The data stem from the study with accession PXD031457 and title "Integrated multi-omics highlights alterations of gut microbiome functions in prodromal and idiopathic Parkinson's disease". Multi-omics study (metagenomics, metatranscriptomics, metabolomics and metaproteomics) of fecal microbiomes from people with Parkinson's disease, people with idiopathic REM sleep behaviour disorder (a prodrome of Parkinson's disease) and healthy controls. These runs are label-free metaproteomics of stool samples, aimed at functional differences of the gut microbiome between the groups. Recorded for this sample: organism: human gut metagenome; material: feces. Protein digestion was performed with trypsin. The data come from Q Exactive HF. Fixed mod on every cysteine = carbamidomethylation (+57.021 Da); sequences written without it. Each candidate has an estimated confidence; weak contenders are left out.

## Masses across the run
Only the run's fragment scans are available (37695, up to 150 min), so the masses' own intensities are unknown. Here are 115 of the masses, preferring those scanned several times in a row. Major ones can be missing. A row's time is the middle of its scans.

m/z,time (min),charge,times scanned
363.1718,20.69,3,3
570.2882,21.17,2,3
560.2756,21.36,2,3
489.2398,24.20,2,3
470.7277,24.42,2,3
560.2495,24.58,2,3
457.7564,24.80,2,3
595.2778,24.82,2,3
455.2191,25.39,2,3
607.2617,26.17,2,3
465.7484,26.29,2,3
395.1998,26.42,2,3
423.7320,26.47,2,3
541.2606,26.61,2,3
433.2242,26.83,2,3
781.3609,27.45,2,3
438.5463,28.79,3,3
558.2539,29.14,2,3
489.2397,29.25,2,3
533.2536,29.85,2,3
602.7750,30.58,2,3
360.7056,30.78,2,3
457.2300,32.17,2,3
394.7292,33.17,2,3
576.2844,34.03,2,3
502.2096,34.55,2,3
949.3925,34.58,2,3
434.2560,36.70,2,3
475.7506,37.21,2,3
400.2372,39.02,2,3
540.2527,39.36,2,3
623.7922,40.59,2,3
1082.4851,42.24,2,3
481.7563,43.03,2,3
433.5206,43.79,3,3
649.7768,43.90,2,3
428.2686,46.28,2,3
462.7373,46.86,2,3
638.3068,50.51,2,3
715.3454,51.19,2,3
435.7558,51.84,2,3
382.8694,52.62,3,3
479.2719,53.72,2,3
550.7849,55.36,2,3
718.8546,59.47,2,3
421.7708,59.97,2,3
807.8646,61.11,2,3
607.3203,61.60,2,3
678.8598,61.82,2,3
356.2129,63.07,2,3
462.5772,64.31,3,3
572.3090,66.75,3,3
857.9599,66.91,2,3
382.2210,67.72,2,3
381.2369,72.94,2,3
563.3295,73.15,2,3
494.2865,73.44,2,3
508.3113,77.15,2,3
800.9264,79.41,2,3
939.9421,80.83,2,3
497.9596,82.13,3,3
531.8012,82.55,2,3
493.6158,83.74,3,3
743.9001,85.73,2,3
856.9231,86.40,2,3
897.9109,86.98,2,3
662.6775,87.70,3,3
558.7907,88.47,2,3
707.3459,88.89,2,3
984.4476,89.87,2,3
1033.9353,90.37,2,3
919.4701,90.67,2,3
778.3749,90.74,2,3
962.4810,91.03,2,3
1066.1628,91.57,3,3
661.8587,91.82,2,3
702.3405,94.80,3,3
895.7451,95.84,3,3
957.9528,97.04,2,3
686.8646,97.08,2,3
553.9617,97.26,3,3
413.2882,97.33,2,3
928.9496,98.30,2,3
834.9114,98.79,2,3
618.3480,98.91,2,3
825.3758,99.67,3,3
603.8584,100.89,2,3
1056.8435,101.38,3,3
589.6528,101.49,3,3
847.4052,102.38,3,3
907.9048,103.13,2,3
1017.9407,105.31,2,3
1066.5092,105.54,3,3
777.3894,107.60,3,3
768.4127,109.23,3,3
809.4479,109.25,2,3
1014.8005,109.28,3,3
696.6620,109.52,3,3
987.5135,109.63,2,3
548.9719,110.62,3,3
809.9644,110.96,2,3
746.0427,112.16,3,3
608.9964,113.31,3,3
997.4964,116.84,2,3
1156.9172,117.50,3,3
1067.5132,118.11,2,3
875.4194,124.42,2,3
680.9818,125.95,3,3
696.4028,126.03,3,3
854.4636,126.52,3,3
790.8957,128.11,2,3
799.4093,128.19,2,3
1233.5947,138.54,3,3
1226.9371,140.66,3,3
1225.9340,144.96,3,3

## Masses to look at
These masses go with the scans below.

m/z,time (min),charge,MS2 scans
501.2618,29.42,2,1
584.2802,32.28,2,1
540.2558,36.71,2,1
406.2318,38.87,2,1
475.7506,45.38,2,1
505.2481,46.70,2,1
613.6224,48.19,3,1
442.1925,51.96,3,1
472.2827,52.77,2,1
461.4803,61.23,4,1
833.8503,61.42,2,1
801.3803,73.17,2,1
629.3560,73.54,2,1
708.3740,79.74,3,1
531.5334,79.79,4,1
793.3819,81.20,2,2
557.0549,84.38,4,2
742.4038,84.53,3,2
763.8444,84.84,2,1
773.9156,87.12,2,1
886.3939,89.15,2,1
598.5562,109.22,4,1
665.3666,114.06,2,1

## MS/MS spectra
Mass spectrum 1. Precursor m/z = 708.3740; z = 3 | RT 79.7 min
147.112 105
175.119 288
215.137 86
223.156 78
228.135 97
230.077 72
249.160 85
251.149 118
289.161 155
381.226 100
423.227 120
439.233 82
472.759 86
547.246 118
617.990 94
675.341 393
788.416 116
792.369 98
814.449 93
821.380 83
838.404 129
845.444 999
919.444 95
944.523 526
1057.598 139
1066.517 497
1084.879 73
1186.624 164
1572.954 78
Peak identities: y1 175.119 | internal TL 215.137 | internal LH-CO 223.156 | internal LN 228.135 | internal ND 230.077 | internal LH 251.149 | y2 289.161 | y7 2+ 423.227 | y8 2+ 472.759 | y4 547.246 | y16 3+ 617.990 | y5 675.341 | y6 788.416 | b8-NH3 821.380 | b8 838.404 | y7 845.444 | y8 944.523 | y9 1057.598 | b10 1066.517 | y10 1186.624
Likeliest peptide: GTLHLNDSVEIVGIKEENR
Chance of being right: 99%

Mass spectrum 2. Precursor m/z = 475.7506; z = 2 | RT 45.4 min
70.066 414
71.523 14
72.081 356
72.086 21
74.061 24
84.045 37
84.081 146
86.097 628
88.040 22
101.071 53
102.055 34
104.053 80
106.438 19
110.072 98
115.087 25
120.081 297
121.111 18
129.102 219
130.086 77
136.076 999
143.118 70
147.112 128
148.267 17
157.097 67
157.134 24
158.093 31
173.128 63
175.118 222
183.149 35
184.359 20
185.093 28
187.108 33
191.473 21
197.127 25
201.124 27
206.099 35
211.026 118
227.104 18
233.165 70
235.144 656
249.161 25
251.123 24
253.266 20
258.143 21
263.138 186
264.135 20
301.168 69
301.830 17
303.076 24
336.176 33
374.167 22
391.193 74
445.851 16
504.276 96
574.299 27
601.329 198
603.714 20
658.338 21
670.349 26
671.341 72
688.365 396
Peak identities: immonium P 70.066 | immonium V 72.081 | immonium E-H2O 84.045 | immonium L/I 86.097 | immonium E 102.055 | immonium Y 136.076 | internal SP-CO 157.097 | y1-NH3 158.093 | internal LS-CO 173.128 | y1 175.118 | internal SP 185.093 | internal VS 187.108 | internal LS 201.124 | a2 235.144 | b2 263.138 | y5 2+ 301.168 | y3-NH3 374.167 | y3 391.193 | y4 504.276 | y5 601.329 | y6-H2O 670.349 | y6-NH3 671.341 | y6 688.365
Likeliest peptide: YVSPLSER
Chance of being right: 80%

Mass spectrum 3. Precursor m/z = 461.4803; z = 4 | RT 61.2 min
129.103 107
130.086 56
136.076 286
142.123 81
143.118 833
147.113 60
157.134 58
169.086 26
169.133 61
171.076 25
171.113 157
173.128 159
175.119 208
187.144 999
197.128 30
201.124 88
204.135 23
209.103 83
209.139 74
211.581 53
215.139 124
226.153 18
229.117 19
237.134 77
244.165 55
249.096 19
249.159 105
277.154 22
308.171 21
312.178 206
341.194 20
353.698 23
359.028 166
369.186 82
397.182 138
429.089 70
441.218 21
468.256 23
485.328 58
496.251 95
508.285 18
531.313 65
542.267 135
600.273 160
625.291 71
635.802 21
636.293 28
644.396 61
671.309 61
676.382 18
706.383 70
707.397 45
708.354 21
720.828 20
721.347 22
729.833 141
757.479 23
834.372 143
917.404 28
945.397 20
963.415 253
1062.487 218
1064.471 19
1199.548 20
Peak identities: immonium Y 136.076 | a2 143.118 | b2 171.113 | internal IS-CO 173.128 | y1 175.119 | internal IT-CO 187.144 | internal IT-H2O 197.128 | internal IS 201.124 | internal AH 209.103 | internal HV-CO 209.139 | internal IT 215.139 | internal VE 229.117 | internal HV 237.134 | a3 244.165 | internal AHV 308.171 | y2 312.178 | internal STAH 397.182 | y3 441.218 | y4 542.267 | y9 2+ 600.273 | y5 671.309 | y12-H2O 2+ 720.828 | y12 2+ 729.833 | y6 834.372 | y7-H2O 945.397 | y7 963.415 | y8 1062.487 | y9 1199.548
Likeliest peptide: GITISTAHVEYETEHR
Chance of being right: 99%

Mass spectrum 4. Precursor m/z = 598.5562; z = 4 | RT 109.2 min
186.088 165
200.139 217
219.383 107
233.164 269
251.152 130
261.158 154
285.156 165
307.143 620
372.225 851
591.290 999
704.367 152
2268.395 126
Peak identities: internal AN 186.088 | a2 233.164 | internal IH 251.152 | b2 261.158 | internal ANV 285.156 | y2 307.143 | y5 591.290 | y6 704.367
Likeliest peptide: FIIHGFIDKGEENWLANVCK via the M+1 peak
Chance of being right: 60%

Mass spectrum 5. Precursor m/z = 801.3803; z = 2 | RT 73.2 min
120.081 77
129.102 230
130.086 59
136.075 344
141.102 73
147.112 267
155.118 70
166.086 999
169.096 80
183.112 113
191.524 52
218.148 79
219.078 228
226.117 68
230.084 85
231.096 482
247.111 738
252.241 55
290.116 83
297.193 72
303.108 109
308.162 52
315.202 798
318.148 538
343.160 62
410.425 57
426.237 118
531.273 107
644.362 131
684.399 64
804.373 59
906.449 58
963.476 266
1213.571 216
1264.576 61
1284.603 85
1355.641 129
Peak identities: immonium F 120.081 | y1-H2O 129.102 | y1-NH3 130.086 | immonium Y 136.075 | internal PA-CO 141.102 | y1 147.112 | internal PA 169.096 | b2-CH4SO 183.112 | y2 218.148 | internal M(+15.99)A 219.078 | b2 247.111 | internal M(+15.99)AA 290.116 | y3-H2O 297.193 | y3 315.202 | b3 318.148 | y4-H2O 426.237 | y5 531.273 | y6 644.362 | y8 906.449 | y9 963.476 | y11 1213.571 | y12 1284.603 | y13 1355.641
Likeliest peptide: VM(+15.99)AASYGFDISEPAK
Chance of being right: 99%

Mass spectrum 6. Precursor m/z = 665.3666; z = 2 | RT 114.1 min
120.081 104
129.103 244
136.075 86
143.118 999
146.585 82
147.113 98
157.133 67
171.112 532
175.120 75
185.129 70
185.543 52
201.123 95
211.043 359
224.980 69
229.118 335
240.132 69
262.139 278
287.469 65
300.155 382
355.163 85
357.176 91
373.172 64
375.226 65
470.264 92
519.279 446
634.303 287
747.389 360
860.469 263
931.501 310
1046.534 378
Peak identities: y1-H2O 129.103 | a2 143.118 | y1 147.113 | internal AI-CO 157.133 | b2 171.112 | internal AI 185.129 | internal LS 201.123 | internal ID 229.118 | y2 262.139 | internal IDA 300.155 | internal LSGD 373.172 | y3 375.226 | b5 470.264 | y6 634.303 | y7 747.389 | y8 860.469 | y9 931.501 | y10 1046.534
Likeliest peptide: GIIDAILSGDIDK
Chance of being right: 45%
Competing matches: GIIDAILDGSIDK (prob. 45%)
More than one peptide fits the precursor and some of the fragments.

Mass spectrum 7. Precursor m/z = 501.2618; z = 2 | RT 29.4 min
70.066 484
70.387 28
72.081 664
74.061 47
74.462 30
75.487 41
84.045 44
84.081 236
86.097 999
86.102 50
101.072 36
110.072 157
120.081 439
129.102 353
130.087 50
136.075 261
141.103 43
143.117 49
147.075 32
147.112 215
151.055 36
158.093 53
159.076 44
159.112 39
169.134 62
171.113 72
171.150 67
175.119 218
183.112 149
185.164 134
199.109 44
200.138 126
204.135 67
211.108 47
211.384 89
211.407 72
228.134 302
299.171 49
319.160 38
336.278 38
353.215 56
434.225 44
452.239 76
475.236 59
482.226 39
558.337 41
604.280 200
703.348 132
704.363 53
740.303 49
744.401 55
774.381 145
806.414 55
Peak identities: immonium V 72.081 | immonium E-H2O 84.045 | immonium L/I 86.097 | immonium H 110.072 | immonium Y 136.075 | internal AV-CO 143.117 | y1-NH3 158.093 | internal AV 171.113 | y1 175.119 | a2 200.138 | b2-NH3 211.108 | b2 228.134 | b3 299.171 | y3 475.236 | y4 604.280 | y5 703.348 | y6 774.381
Likeliest peptide: LNAVEYHR
Chance of being right: 75%

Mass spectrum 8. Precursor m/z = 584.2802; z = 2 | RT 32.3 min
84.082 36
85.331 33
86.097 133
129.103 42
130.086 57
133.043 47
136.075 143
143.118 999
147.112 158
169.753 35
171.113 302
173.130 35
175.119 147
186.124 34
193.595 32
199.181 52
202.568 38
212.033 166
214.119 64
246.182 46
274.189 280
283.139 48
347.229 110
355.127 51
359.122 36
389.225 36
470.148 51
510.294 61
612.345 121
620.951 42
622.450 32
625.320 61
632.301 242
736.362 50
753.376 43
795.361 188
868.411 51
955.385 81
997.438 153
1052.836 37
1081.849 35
Peak identities: immonium K-NH3 84.082 | y1-H2O 129.103 | y1-NH3 130.086 | immonium Y 136.075 | a2 143.118 | y1 147.112 | b2 171.113 | y2 246.182 | y3 347.229 | internal DQD 359.122 | y4 510.294 | y5 625.320 | y6-NH3 736.362 | y6 753.376 | y7 868.411 | y8 997.438
Likeliest peptide: AVEDQDYTVK
Chance of being right: 99%

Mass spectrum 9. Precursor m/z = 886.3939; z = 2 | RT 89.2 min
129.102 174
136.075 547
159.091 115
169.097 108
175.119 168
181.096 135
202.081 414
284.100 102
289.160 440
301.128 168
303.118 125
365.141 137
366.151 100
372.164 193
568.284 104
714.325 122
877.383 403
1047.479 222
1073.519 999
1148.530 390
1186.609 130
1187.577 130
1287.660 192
Peak identities: immonium Y 136.075 | y1 175.119 | b2 202.081 | y2 289.160 | b3 365.141 | y5 714.325 | y6 877.383 | y8 1047.479 | y9 1148.530
Likeliest peptide: SNYCVTGLYFYDNR
Chance of being right: 99%

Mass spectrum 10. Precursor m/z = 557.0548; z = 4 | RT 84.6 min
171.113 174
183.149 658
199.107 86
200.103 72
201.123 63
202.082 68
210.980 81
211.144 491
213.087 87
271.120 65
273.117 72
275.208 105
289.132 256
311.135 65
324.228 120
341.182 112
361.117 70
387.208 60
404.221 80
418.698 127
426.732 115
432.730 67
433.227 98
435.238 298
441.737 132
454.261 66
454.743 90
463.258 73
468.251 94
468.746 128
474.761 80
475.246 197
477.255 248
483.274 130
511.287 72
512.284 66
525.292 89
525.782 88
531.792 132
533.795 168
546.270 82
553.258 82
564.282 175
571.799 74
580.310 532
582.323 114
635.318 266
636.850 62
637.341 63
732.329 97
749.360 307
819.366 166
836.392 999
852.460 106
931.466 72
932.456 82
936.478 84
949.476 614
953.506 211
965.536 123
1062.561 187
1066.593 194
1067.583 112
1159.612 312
Peak identities: a2 171.113 | internal LP-CO 183.149 | b2 199.107 | internal QA 200.103 | internal LS 201.123 | internal SN 202.082 | internal LP 211.144 | internal PD 213.087 | internal SNA 273.117 | y2 275.208 | internal CK 289.132 | internal LPL 324.228 | internal PDK 341.182 | internal AEC 361.117 | y10 3+ 387.208 | y7 2+ 418.698 | b8-H2O 2+ 432.730 | b8-NH3 2+ 433.227 | y3 435.238 | b8 2+ 441.737 | b9-H2O 2+ 468.251 | b9-NH3 2+ 468.746 | y8 2+ 475.246 | b9 2+ 477.255 | y19 4+ 531.792 | b10 2+ 533.795 | y4-H2O 546.270 | y4 564.282 | y10-NH3 2+ 571.799 | y10 2+ 580.310 | b11 2+ 582.323 | y5 635.318 | y11 2+ 636.850 | y6-NH3 732.329 | y6 749.360 | y7-NH3 819.366 | y7 836.392 | y8-H2O 931.466 | y8-NH3 932.456 | b9-NH3 936.478 | y8 949.476 | b9 953.506 | y9 1062.561 | b10 1066.593 | y10 1159.612
Likeliest peptide: TPDKLQQAALPLLSNAECKK
Chance of being right: 99%

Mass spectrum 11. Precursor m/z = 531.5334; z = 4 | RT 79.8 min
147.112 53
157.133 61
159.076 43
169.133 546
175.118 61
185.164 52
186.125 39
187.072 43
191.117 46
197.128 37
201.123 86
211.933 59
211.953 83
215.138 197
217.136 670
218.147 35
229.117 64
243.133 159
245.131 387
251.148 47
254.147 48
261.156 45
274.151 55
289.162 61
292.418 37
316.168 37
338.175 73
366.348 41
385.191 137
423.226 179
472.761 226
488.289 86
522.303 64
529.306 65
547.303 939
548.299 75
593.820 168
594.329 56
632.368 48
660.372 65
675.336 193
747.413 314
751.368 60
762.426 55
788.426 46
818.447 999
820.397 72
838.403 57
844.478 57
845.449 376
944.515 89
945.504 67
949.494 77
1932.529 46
The same neutral mass as scan 1, in a different charge state and at about the same time. Recurring here: scan 1's y1, y2, y5, y6, y7, y7 2+, y8 and y8 2+.
Peak identities: b2 159.076 | y1 175.118 | b3-H2O 254.147 | y2 289.162 | y5 2+ 338.175 | y7 2+ 423.226 | y8 2+ 472.761 | b5 522.303 | y9 2+ 529.306 | y10 2+ 593.820 | y5 675.336 | b7 751.368 | y6 788.426 | b8-H2O 820.397 | b8 838.403 | y7 845.449 | y8 944.515
Likeliest peptide: GTLHLNDSVEIVGIKEENR
Chance of being right: 99%

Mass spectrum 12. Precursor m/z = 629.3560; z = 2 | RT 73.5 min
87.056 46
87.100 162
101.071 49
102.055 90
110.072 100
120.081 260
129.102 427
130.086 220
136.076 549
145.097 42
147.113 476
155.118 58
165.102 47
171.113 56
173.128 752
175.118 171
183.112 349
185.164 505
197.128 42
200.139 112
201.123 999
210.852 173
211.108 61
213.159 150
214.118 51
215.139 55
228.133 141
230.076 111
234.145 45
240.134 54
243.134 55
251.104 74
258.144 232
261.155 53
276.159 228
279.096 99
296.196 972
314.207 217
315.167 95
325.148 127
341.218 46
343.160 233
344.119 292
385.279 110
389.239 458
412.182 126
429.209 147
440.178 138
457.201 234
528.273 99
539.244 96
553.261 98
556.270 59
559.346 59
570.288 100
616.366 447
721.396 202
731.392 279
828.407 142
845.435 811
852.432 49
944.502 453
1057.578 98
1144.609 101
Peak identities: immonium N 87.056 | immonium E 102.055 | y1-H2O 129.102 | y1-NH3 130.086 | y1 147.113 | internal GI 171.113 | a2 173.128 | b2-H2O 183.112 | internal LV-CO 185.164 | b2 201.123 | internal LV 213.159 | internal VN 214.118 | internal IE-CO 215.139 | internal GGI 228.133 | internal ND 230.076 | internal IE 243.134 | y2-H2O 258.144 | b3-H2O 296.196 | b3 314.207 | internal GGII 341.218 | internal DGGI 343.160 | internal NDGG 344.119 | y3 389.239 | y5 559.346 | y6 616.366 | y7 731.392 | y8-NH3 828.407 | y8 845.435 | y9 944.502 | y10 1057.578 | y11 1144.609
Likeliest peptide: LSLVNDGGIIEK
Chance of being right: 99%

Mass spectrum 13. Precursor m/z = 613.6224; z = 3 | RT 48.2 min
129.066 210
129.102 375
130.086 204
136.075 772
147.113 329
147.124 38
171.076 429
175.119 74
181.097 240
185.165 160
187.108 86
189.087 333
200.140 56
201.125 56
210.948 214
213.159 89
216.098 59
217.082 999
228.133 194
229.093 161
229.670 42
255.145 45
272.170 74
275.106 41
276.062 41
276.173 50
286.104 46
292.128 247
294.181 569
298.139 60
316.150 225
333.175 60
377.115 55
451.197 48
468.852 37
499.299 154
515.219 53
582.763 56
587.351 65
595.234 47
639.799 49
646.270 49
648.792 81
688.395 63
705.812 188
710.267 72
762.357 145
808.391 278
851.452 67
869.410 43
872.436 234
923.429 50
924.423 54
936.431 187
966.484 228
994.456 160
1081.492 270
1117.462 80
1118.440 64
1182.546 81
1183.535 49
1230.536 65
Peak identities: y1-H2O 129.102 | y1-NH3 130.086 | y1 147.113 | internal VL-CO 185.165 | a2 189.087 | internal LN-CO 200.140 | internal VL 213.159 | internal NT 216.098 | b2 217.082 | internal LN 228.133 | internal NN 229.093 | y2-H2O 276.173 | y2 294.181 | b3-H2O 298.139 | b3 316.150 | internal DNRE 515.219 | y10-H2O 2+ 582.763 | y11-H2O 2+ 639.799 | y11 2+ 648.792 | y12 2+ 705.812 | y13 2+ 762.357 | y6 808.391 | y15 2+ 869.410 | y7 923.429 | y8 994.456 | y9 1081.492 | y10 1182.546
Likeliest peptide: TDVLNNTSADNREDFK
Chance of being right: 99%

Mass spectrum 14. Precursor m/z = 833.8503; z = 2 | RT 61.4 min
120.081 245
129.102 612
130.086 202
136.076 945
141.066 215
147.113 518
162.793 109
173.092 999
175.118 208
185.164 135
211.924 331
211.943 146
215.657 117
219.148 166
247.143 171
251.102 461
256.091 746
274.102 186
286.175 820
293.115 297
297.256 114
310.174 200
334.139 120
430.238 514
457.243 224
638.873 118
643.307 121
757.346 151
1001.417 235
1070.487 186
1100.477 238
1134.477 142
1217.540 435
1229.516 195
Peak identities: immonium F 120.081 | y1-H2O 129.102 | y1-NH3 130.086 | immonium Y 136.076 | b2-H2O 141.066 | y1 147.113 | b3-H2O 256.091 | b3 274.102 | internal YE 293.115 | y2 310.174 | internal GEF 334.139 | y3 457.243 | y5 643.307 | y6 757.346 | y8 1001.417 | y9 1100.477 | y10 1229.516
Likeliest peptide: GTDYEVDENGEFYK via the M+1 peak
Chance of being right: 99%

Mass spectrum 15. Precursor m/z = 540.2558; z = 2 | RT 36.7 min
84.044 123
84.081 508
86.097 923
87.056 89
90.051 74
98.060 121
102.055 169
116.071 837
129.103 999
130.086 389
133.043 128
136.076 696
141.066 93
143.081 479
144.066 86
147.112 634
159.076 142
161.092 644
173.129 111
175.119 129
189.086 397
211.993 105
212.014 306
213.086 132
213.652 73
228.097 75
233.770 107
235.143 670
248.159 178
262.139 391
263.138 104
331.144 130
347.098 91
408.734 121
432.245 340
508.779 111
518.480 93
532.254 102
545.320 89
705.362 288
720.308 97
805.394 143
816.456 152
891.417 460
Peak identities: immonium E-H2O 84.044 | immonium K-NH3 84.081 | immonium L/I 86.097 | immonium E 102.055 | y1-H2O 129.103 | y1-NH3 130.086 | immonium C(cam) 133.043 | y1 147.112 | a2 161.092 | b2 189.086 | b3-H2O 228.097 | y2 262.139 | internal CLG 331.144 | internal GEC 347.098 | y4 432.245 | y5 545.320 | y6 705.362 | y8 891.417
Likeliest peptide: STGECLGIDK
Chance of being right: 99%

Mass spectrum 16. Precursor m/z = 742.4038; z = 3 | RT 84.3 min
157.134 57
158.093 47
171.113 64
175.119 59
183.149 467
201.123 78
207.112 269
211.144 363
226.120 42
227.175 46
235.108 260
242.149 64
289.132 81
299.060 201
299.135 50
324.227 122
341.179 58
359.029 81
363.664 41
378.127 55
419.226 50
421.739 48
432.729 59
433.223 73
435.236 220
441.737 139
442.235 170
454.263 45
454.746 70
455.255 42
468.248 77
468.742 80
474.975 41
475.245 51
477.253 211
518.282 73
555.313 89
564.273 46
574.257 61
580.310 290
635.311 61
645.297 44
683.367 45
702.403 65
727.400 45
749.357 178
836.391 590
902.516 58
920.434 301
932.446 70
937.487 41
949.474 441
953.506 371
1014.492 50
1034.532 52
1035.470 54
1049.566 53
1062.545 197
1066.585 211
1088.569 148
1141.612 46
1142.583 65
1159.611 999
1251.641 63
Same neutral mass as scan 10, in a different charge state and at about the same time. The peaks in common include that scan's y5, y6, y7, y8, y8 2+, y9, y10 and y10 2+.
Peak identities: a2 171.113 | internal LP-CO 183.149 | internal LS 201.123 | internal LP 211.144 | internal LL 227.175 | internal LQ 242.149 | internal CK 289.132 | internal LPL 324.227 | internal PDK 341.179 | b8-H2O 2+ 432.729 | b8-NH3 2+ 433.223 | y3 435.236 | b8 2+ 441.737 | b4 442.235 | internal PDKL 454.263 | b9-H2O 2+ 468.248 | b9-NH3 2+ 468.742 | y8 2+ 475.245 | b9 2+ 477.253 | b5 555.313 | y4 564.273 | y10 2+ 580.310 | y5 635.311 | b6 683.367 | y6 749.357 | y7 836.391 | y8-NH3 932.446 | y8 949.474 | b9 953.506 | b10-NH3 1049.566 | y9 1062.545 | b10 1066.585 | y10-H2O 1141.612 | y10-NH3 1142.583 | y10 1159.611
Likeliest peptide: TPDKLQQAALPLLSNAECKK
Chance of being right: 99%

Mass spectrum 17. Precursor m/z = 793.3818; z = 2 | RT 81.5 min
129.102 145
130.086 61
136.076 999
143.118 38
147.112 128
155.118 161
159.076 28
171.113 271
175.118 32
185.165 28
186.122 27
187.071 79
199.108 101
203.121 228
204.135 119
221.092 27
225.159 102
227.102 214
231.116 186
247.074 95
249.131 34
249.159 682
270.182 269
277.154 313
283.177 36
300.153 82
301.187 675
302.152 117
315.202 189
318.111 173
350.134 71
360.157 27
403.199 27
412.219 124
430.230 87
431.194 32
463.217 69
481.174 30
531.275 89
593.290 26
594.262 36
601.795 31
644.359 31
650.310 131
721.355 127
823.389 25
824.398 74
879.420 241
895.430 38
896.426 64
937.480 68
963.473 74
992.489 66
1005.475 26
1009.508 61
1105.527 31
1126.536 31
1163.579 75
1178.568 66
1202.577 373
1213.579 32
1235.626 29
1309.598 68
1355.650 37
Compared with scan 5, this peptide measures about 16.00 Da lighter. Recurring here: that scan's y1, y3, y5, y6, y9, y11 and y13. Moved by the same mass: that scan's b2 to 231.116, b3 to 302.152.
Peak identities: y1-H2O 129.102 | y1-NH3 130.086 | immonium Y 136.076 | y1 147.112 | a2 203.121 | b2 231.116 | b3 302.152 | y3 315.202 | internal FDIS 463.217 | y5 531.275 | y6 644.359 | y9 963.473 | y10 1126.536 | y11 1213.579 | y13 1355.650
Likeliest peptide: VMAASYGFDISEPAK
Chance of being right: 99%

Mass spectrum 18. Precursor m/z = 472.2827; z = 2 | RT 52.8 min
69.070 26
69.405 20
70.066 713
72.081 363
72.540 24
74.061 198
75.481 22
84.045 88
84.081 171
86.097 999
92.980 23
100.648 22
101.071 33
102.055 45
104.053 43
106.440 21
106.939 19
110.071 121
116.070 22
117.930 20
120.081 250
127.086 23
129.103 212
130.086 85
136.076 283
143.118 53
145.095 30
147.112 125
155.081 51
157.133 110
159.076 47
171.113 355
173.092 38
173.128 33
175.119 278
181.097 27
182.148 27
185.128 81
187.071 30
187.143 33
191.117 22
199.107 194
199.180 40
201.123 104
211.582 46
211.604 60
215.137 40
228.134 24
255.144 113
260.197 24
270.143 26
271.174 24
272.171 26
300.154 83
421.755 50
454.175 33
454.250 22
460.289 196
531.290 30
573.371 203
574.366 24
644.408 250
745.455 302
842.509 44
Peak identities: immonium P 70.066 | a1 74.061 | immonium L/I 86.097 | internal TA-CO 145.095 | internal TA-H2O 155.081 | internal AL-CO 157.133 | a2 171.113 | internal TA 173.092 | y1 175.119 | b2-H2O 181.097 | internal AL 185.128 | internal LT-CO 187.143 | b2 199.107 | internal LT 215.137 | internal PTA 270.143 | b3 300.154 | y8 2+ 421.755 | y4 460.289 | y5 573.371 | y6 644.408 | y7 745.455 | y8 842.509
Likeliest peptide: TPTALALTR
Chance of being right: 90%

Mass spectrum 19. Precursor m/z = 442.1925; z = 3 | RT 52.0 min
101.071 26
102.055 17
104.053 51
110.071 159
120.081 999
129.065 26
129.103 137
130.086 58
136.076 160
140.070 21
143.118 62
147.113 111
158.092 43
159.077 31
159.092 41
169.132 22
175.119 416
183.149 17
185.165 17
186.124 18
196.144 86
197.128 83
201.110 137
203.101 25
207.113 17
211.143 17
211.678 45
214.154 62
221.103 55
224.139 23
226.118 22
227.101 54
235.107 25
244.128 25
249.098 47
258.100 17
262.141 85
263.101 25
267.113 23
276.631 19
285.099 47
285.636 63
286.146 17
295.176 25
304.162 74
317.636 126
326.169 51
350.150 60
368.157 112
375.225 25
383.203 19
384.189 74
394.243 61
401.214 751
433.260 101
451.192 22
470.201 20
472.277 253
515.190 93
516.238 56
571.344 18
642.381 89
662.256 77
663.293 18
Peak identities: immonium E 102.055 | immonium M 104.053 | immonium H 110.071 | immonium F 120.081 | y1-NH3 158.092 | y1 175.119 | y3 2+ 201.110 | a2 203.101 | internal PE 227.101 | internal FD-CO 235.107 | b4-H2O 2+ 249.098 | b4 2+ 258.100 | internal FD 263.101 | internal HM(+15.99) 285.099 | y2-H2O 286.146 | y2 304.162 | b3-H2O 350.150 | b3 368.157 | y3-H2O 383.203 | y3-NH3 384.189 | y3 401.214 | b4-CH4SO 451.192 | y7-H2O 2+ 470.201 | b4 515.190 | y4 516.238 | b5 662.256
Likeliest peptide: TEHM(+15.99)FFDPER
Chance of being right: 99%

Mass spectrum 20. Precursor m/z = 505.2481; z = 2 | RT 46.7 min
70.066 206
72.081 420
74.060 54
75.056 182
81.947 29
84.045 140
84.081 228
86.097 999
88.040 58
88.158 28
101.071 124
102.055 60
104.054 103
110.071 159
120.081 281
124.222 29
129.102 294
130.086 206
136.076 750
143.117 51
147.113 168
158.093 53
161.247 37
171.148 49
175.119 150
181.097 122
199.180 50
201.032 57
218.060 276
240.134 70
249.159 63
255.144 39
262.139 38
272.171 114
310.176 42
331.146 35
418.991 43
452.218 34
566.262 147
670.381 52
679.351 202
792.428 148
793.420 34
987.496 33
Peak identities: immonium L/I 86.097 | immonium Y 136.076 | y1-NH3 158.093 | y1 175.119 | b2 218.060 | b3 331.146 | y3 452.218 | y4 566.262 | y5 679.351 | y6 792.428
Likeliest peptide: GCLINYNR
Chance of being right: 85%

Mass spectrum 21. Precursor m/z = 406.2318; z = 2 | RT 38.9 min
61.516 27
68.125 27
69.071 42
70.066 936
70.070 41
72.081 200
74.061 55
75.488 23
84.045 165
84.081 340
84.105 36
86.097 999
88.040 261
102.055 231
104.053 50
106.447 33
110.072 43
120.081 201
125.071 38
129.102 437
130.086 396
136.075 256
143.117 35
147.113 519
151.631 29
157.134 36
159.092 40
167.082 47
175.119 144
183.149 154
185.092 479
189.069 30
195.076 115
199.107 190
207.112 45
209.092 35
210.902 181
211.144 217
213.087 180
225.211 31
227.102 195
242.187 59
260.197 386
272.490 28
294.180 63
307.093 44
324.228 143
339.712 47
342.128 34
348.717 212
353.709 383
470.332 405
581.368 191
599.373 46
Peak identities: immonium P 70.066 | immonium E-H2O 84.045 | immonium K-NH3 84.081 | immonium L/I 86.097 | a1 88.040 | immonium E 102.055 | y1-H2O 129.102 | y1-NH3 130.086 | y1 147.113 | internal PI-CO 183.149 | a2 185.092 | b2-H2O 195.076 | internal PE-CO 199.107 | internal PE-H2O 209.092 | internal PI 211.144 | b2 213.087 | internal PE 227.102 | y2-H2O 242.187 | y2 260.197 | internal PII 324.228 | y6-H2O 2+ 339.712 | b3 342.128 | y6 2+ 348.717 | y4 470.332 | y5-H2O 581.368 | y5 599.373
Likeliest peptide: DPEPIIK
Chance of being right: 90%

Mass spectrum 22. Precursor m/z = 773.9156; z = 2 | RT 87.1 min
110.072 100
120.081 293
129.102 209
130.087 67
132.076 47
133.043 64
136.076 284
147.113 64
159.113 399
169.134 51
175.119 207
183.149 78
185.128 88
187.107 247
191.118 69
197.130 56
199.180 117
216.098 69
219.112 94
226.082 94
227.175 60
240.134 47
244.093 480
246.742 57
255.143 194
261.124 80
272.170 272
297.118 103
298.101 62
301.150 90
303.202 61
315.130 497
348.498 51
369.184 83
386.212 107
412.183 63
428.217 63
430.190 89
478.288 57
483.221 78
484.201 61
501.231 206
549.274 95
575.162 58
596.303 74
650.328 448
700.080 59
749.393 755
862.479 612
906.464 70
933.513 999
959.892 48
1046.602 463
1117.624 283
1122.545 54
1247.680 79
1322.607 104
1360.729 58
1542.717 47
Peak identities: immonium Y 136.076 | a2 159.113 | y1 175.119 | internal AL 185.128 | b2 187.107 | internal NE-CO 216.098 | internal NE-H2O 226.082 | internal NE 244.093 | y2-NH3 255.143 | y2 272.170 | internal NEA-H2O 297.118 | b3 301.150 | internal NEA 315.130 | y3-NH3 369.184 | y3 386.212 | b4-H2O 412.183 | b4 430.190 | b5-H2O 483.221 | b5-NH3 484.201 | b5 501.231 | y4 549.274 | b6-H2O 596.303 | y5 650.328 | y6 749.393 | y7 862.479 | y8 933.513 | y9 1046.602 | y10 1117.624 | y12 1360.729
Likeliest peptide: SVNEALAIVTYNPR
Chance of being right: 99%

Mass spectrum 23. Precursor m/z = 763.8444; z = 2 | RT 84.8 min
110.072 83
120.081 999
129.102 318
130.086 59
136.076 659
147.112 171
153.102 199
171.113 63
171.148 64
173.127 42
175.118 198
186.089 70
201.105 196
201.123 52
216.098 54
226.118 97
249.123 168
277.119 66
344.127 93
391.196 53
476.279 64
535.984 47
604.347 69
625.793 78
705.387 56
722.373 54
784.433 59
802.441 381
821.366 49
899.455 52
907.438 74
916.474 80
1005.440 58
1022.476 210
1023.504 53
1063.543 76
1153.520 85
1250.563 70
Peak identities: immonium F 120.081 | y1-H2O 129.102 | y1-NH3 130.086 | y1 147.112 | a2 249.123 | b2 277.119 | internal PMD 344.127 | y11 2+ 625.793 | y6 722.373 | y8 907.438 | y9-NH3 1005.440 | y9 1022.476 | y10 1153.520 | y11 1250.563
Likeliest peptide: FEPMDANGEELFK
Chance of being right: 99%

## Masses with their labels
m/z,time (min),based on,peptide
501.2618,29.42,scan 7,LNAVEYHR (uncertain)
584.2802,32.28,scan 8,AVEDQDYTVK
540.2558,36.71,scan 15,STGECLGIDK
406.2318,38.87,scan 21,DPEPIIK
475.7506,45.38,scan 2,YVSPLSER (uncertain)
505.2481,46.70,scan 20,GCLINYNR
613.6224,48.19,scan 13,TDVLNNTSADNREDFK
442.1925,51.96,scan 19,TEHM(+15.99)FFDPER
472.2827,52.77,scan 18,TPTALALTR
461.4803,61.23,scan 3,GITISTAHVEYETEHR
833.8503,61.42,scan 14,GTDYEVDENGEFYK via the M+1 peak
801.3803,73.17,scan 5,VM(+15.99)AASYGFDISEPAK
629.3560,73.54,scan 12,LSLVNDGGIIEK
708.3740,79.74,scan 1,GTLHLNDSVEIVGIKEENR
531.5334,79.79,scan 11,GTLHLNDSVEIVGIKEENR
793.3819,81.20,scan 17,VMAASYGFDISEPAK
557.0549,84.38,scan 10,TPDKLQQAALPLLSNAECKK
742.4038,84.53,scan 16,TPDKLQQAALPLLSNAECKK
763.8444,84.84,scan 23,FEPMDANGEELFK
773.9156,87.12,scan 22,SVNEALAIVTYNPR
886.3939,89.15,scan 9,SNYCVTGLYFYDNR
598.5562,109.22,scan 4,FIIHGFIDKGEENWLANVCK via the M+1 peak (uncertain)
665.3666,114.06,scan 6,GIIDAILSGDIDK (only a guess)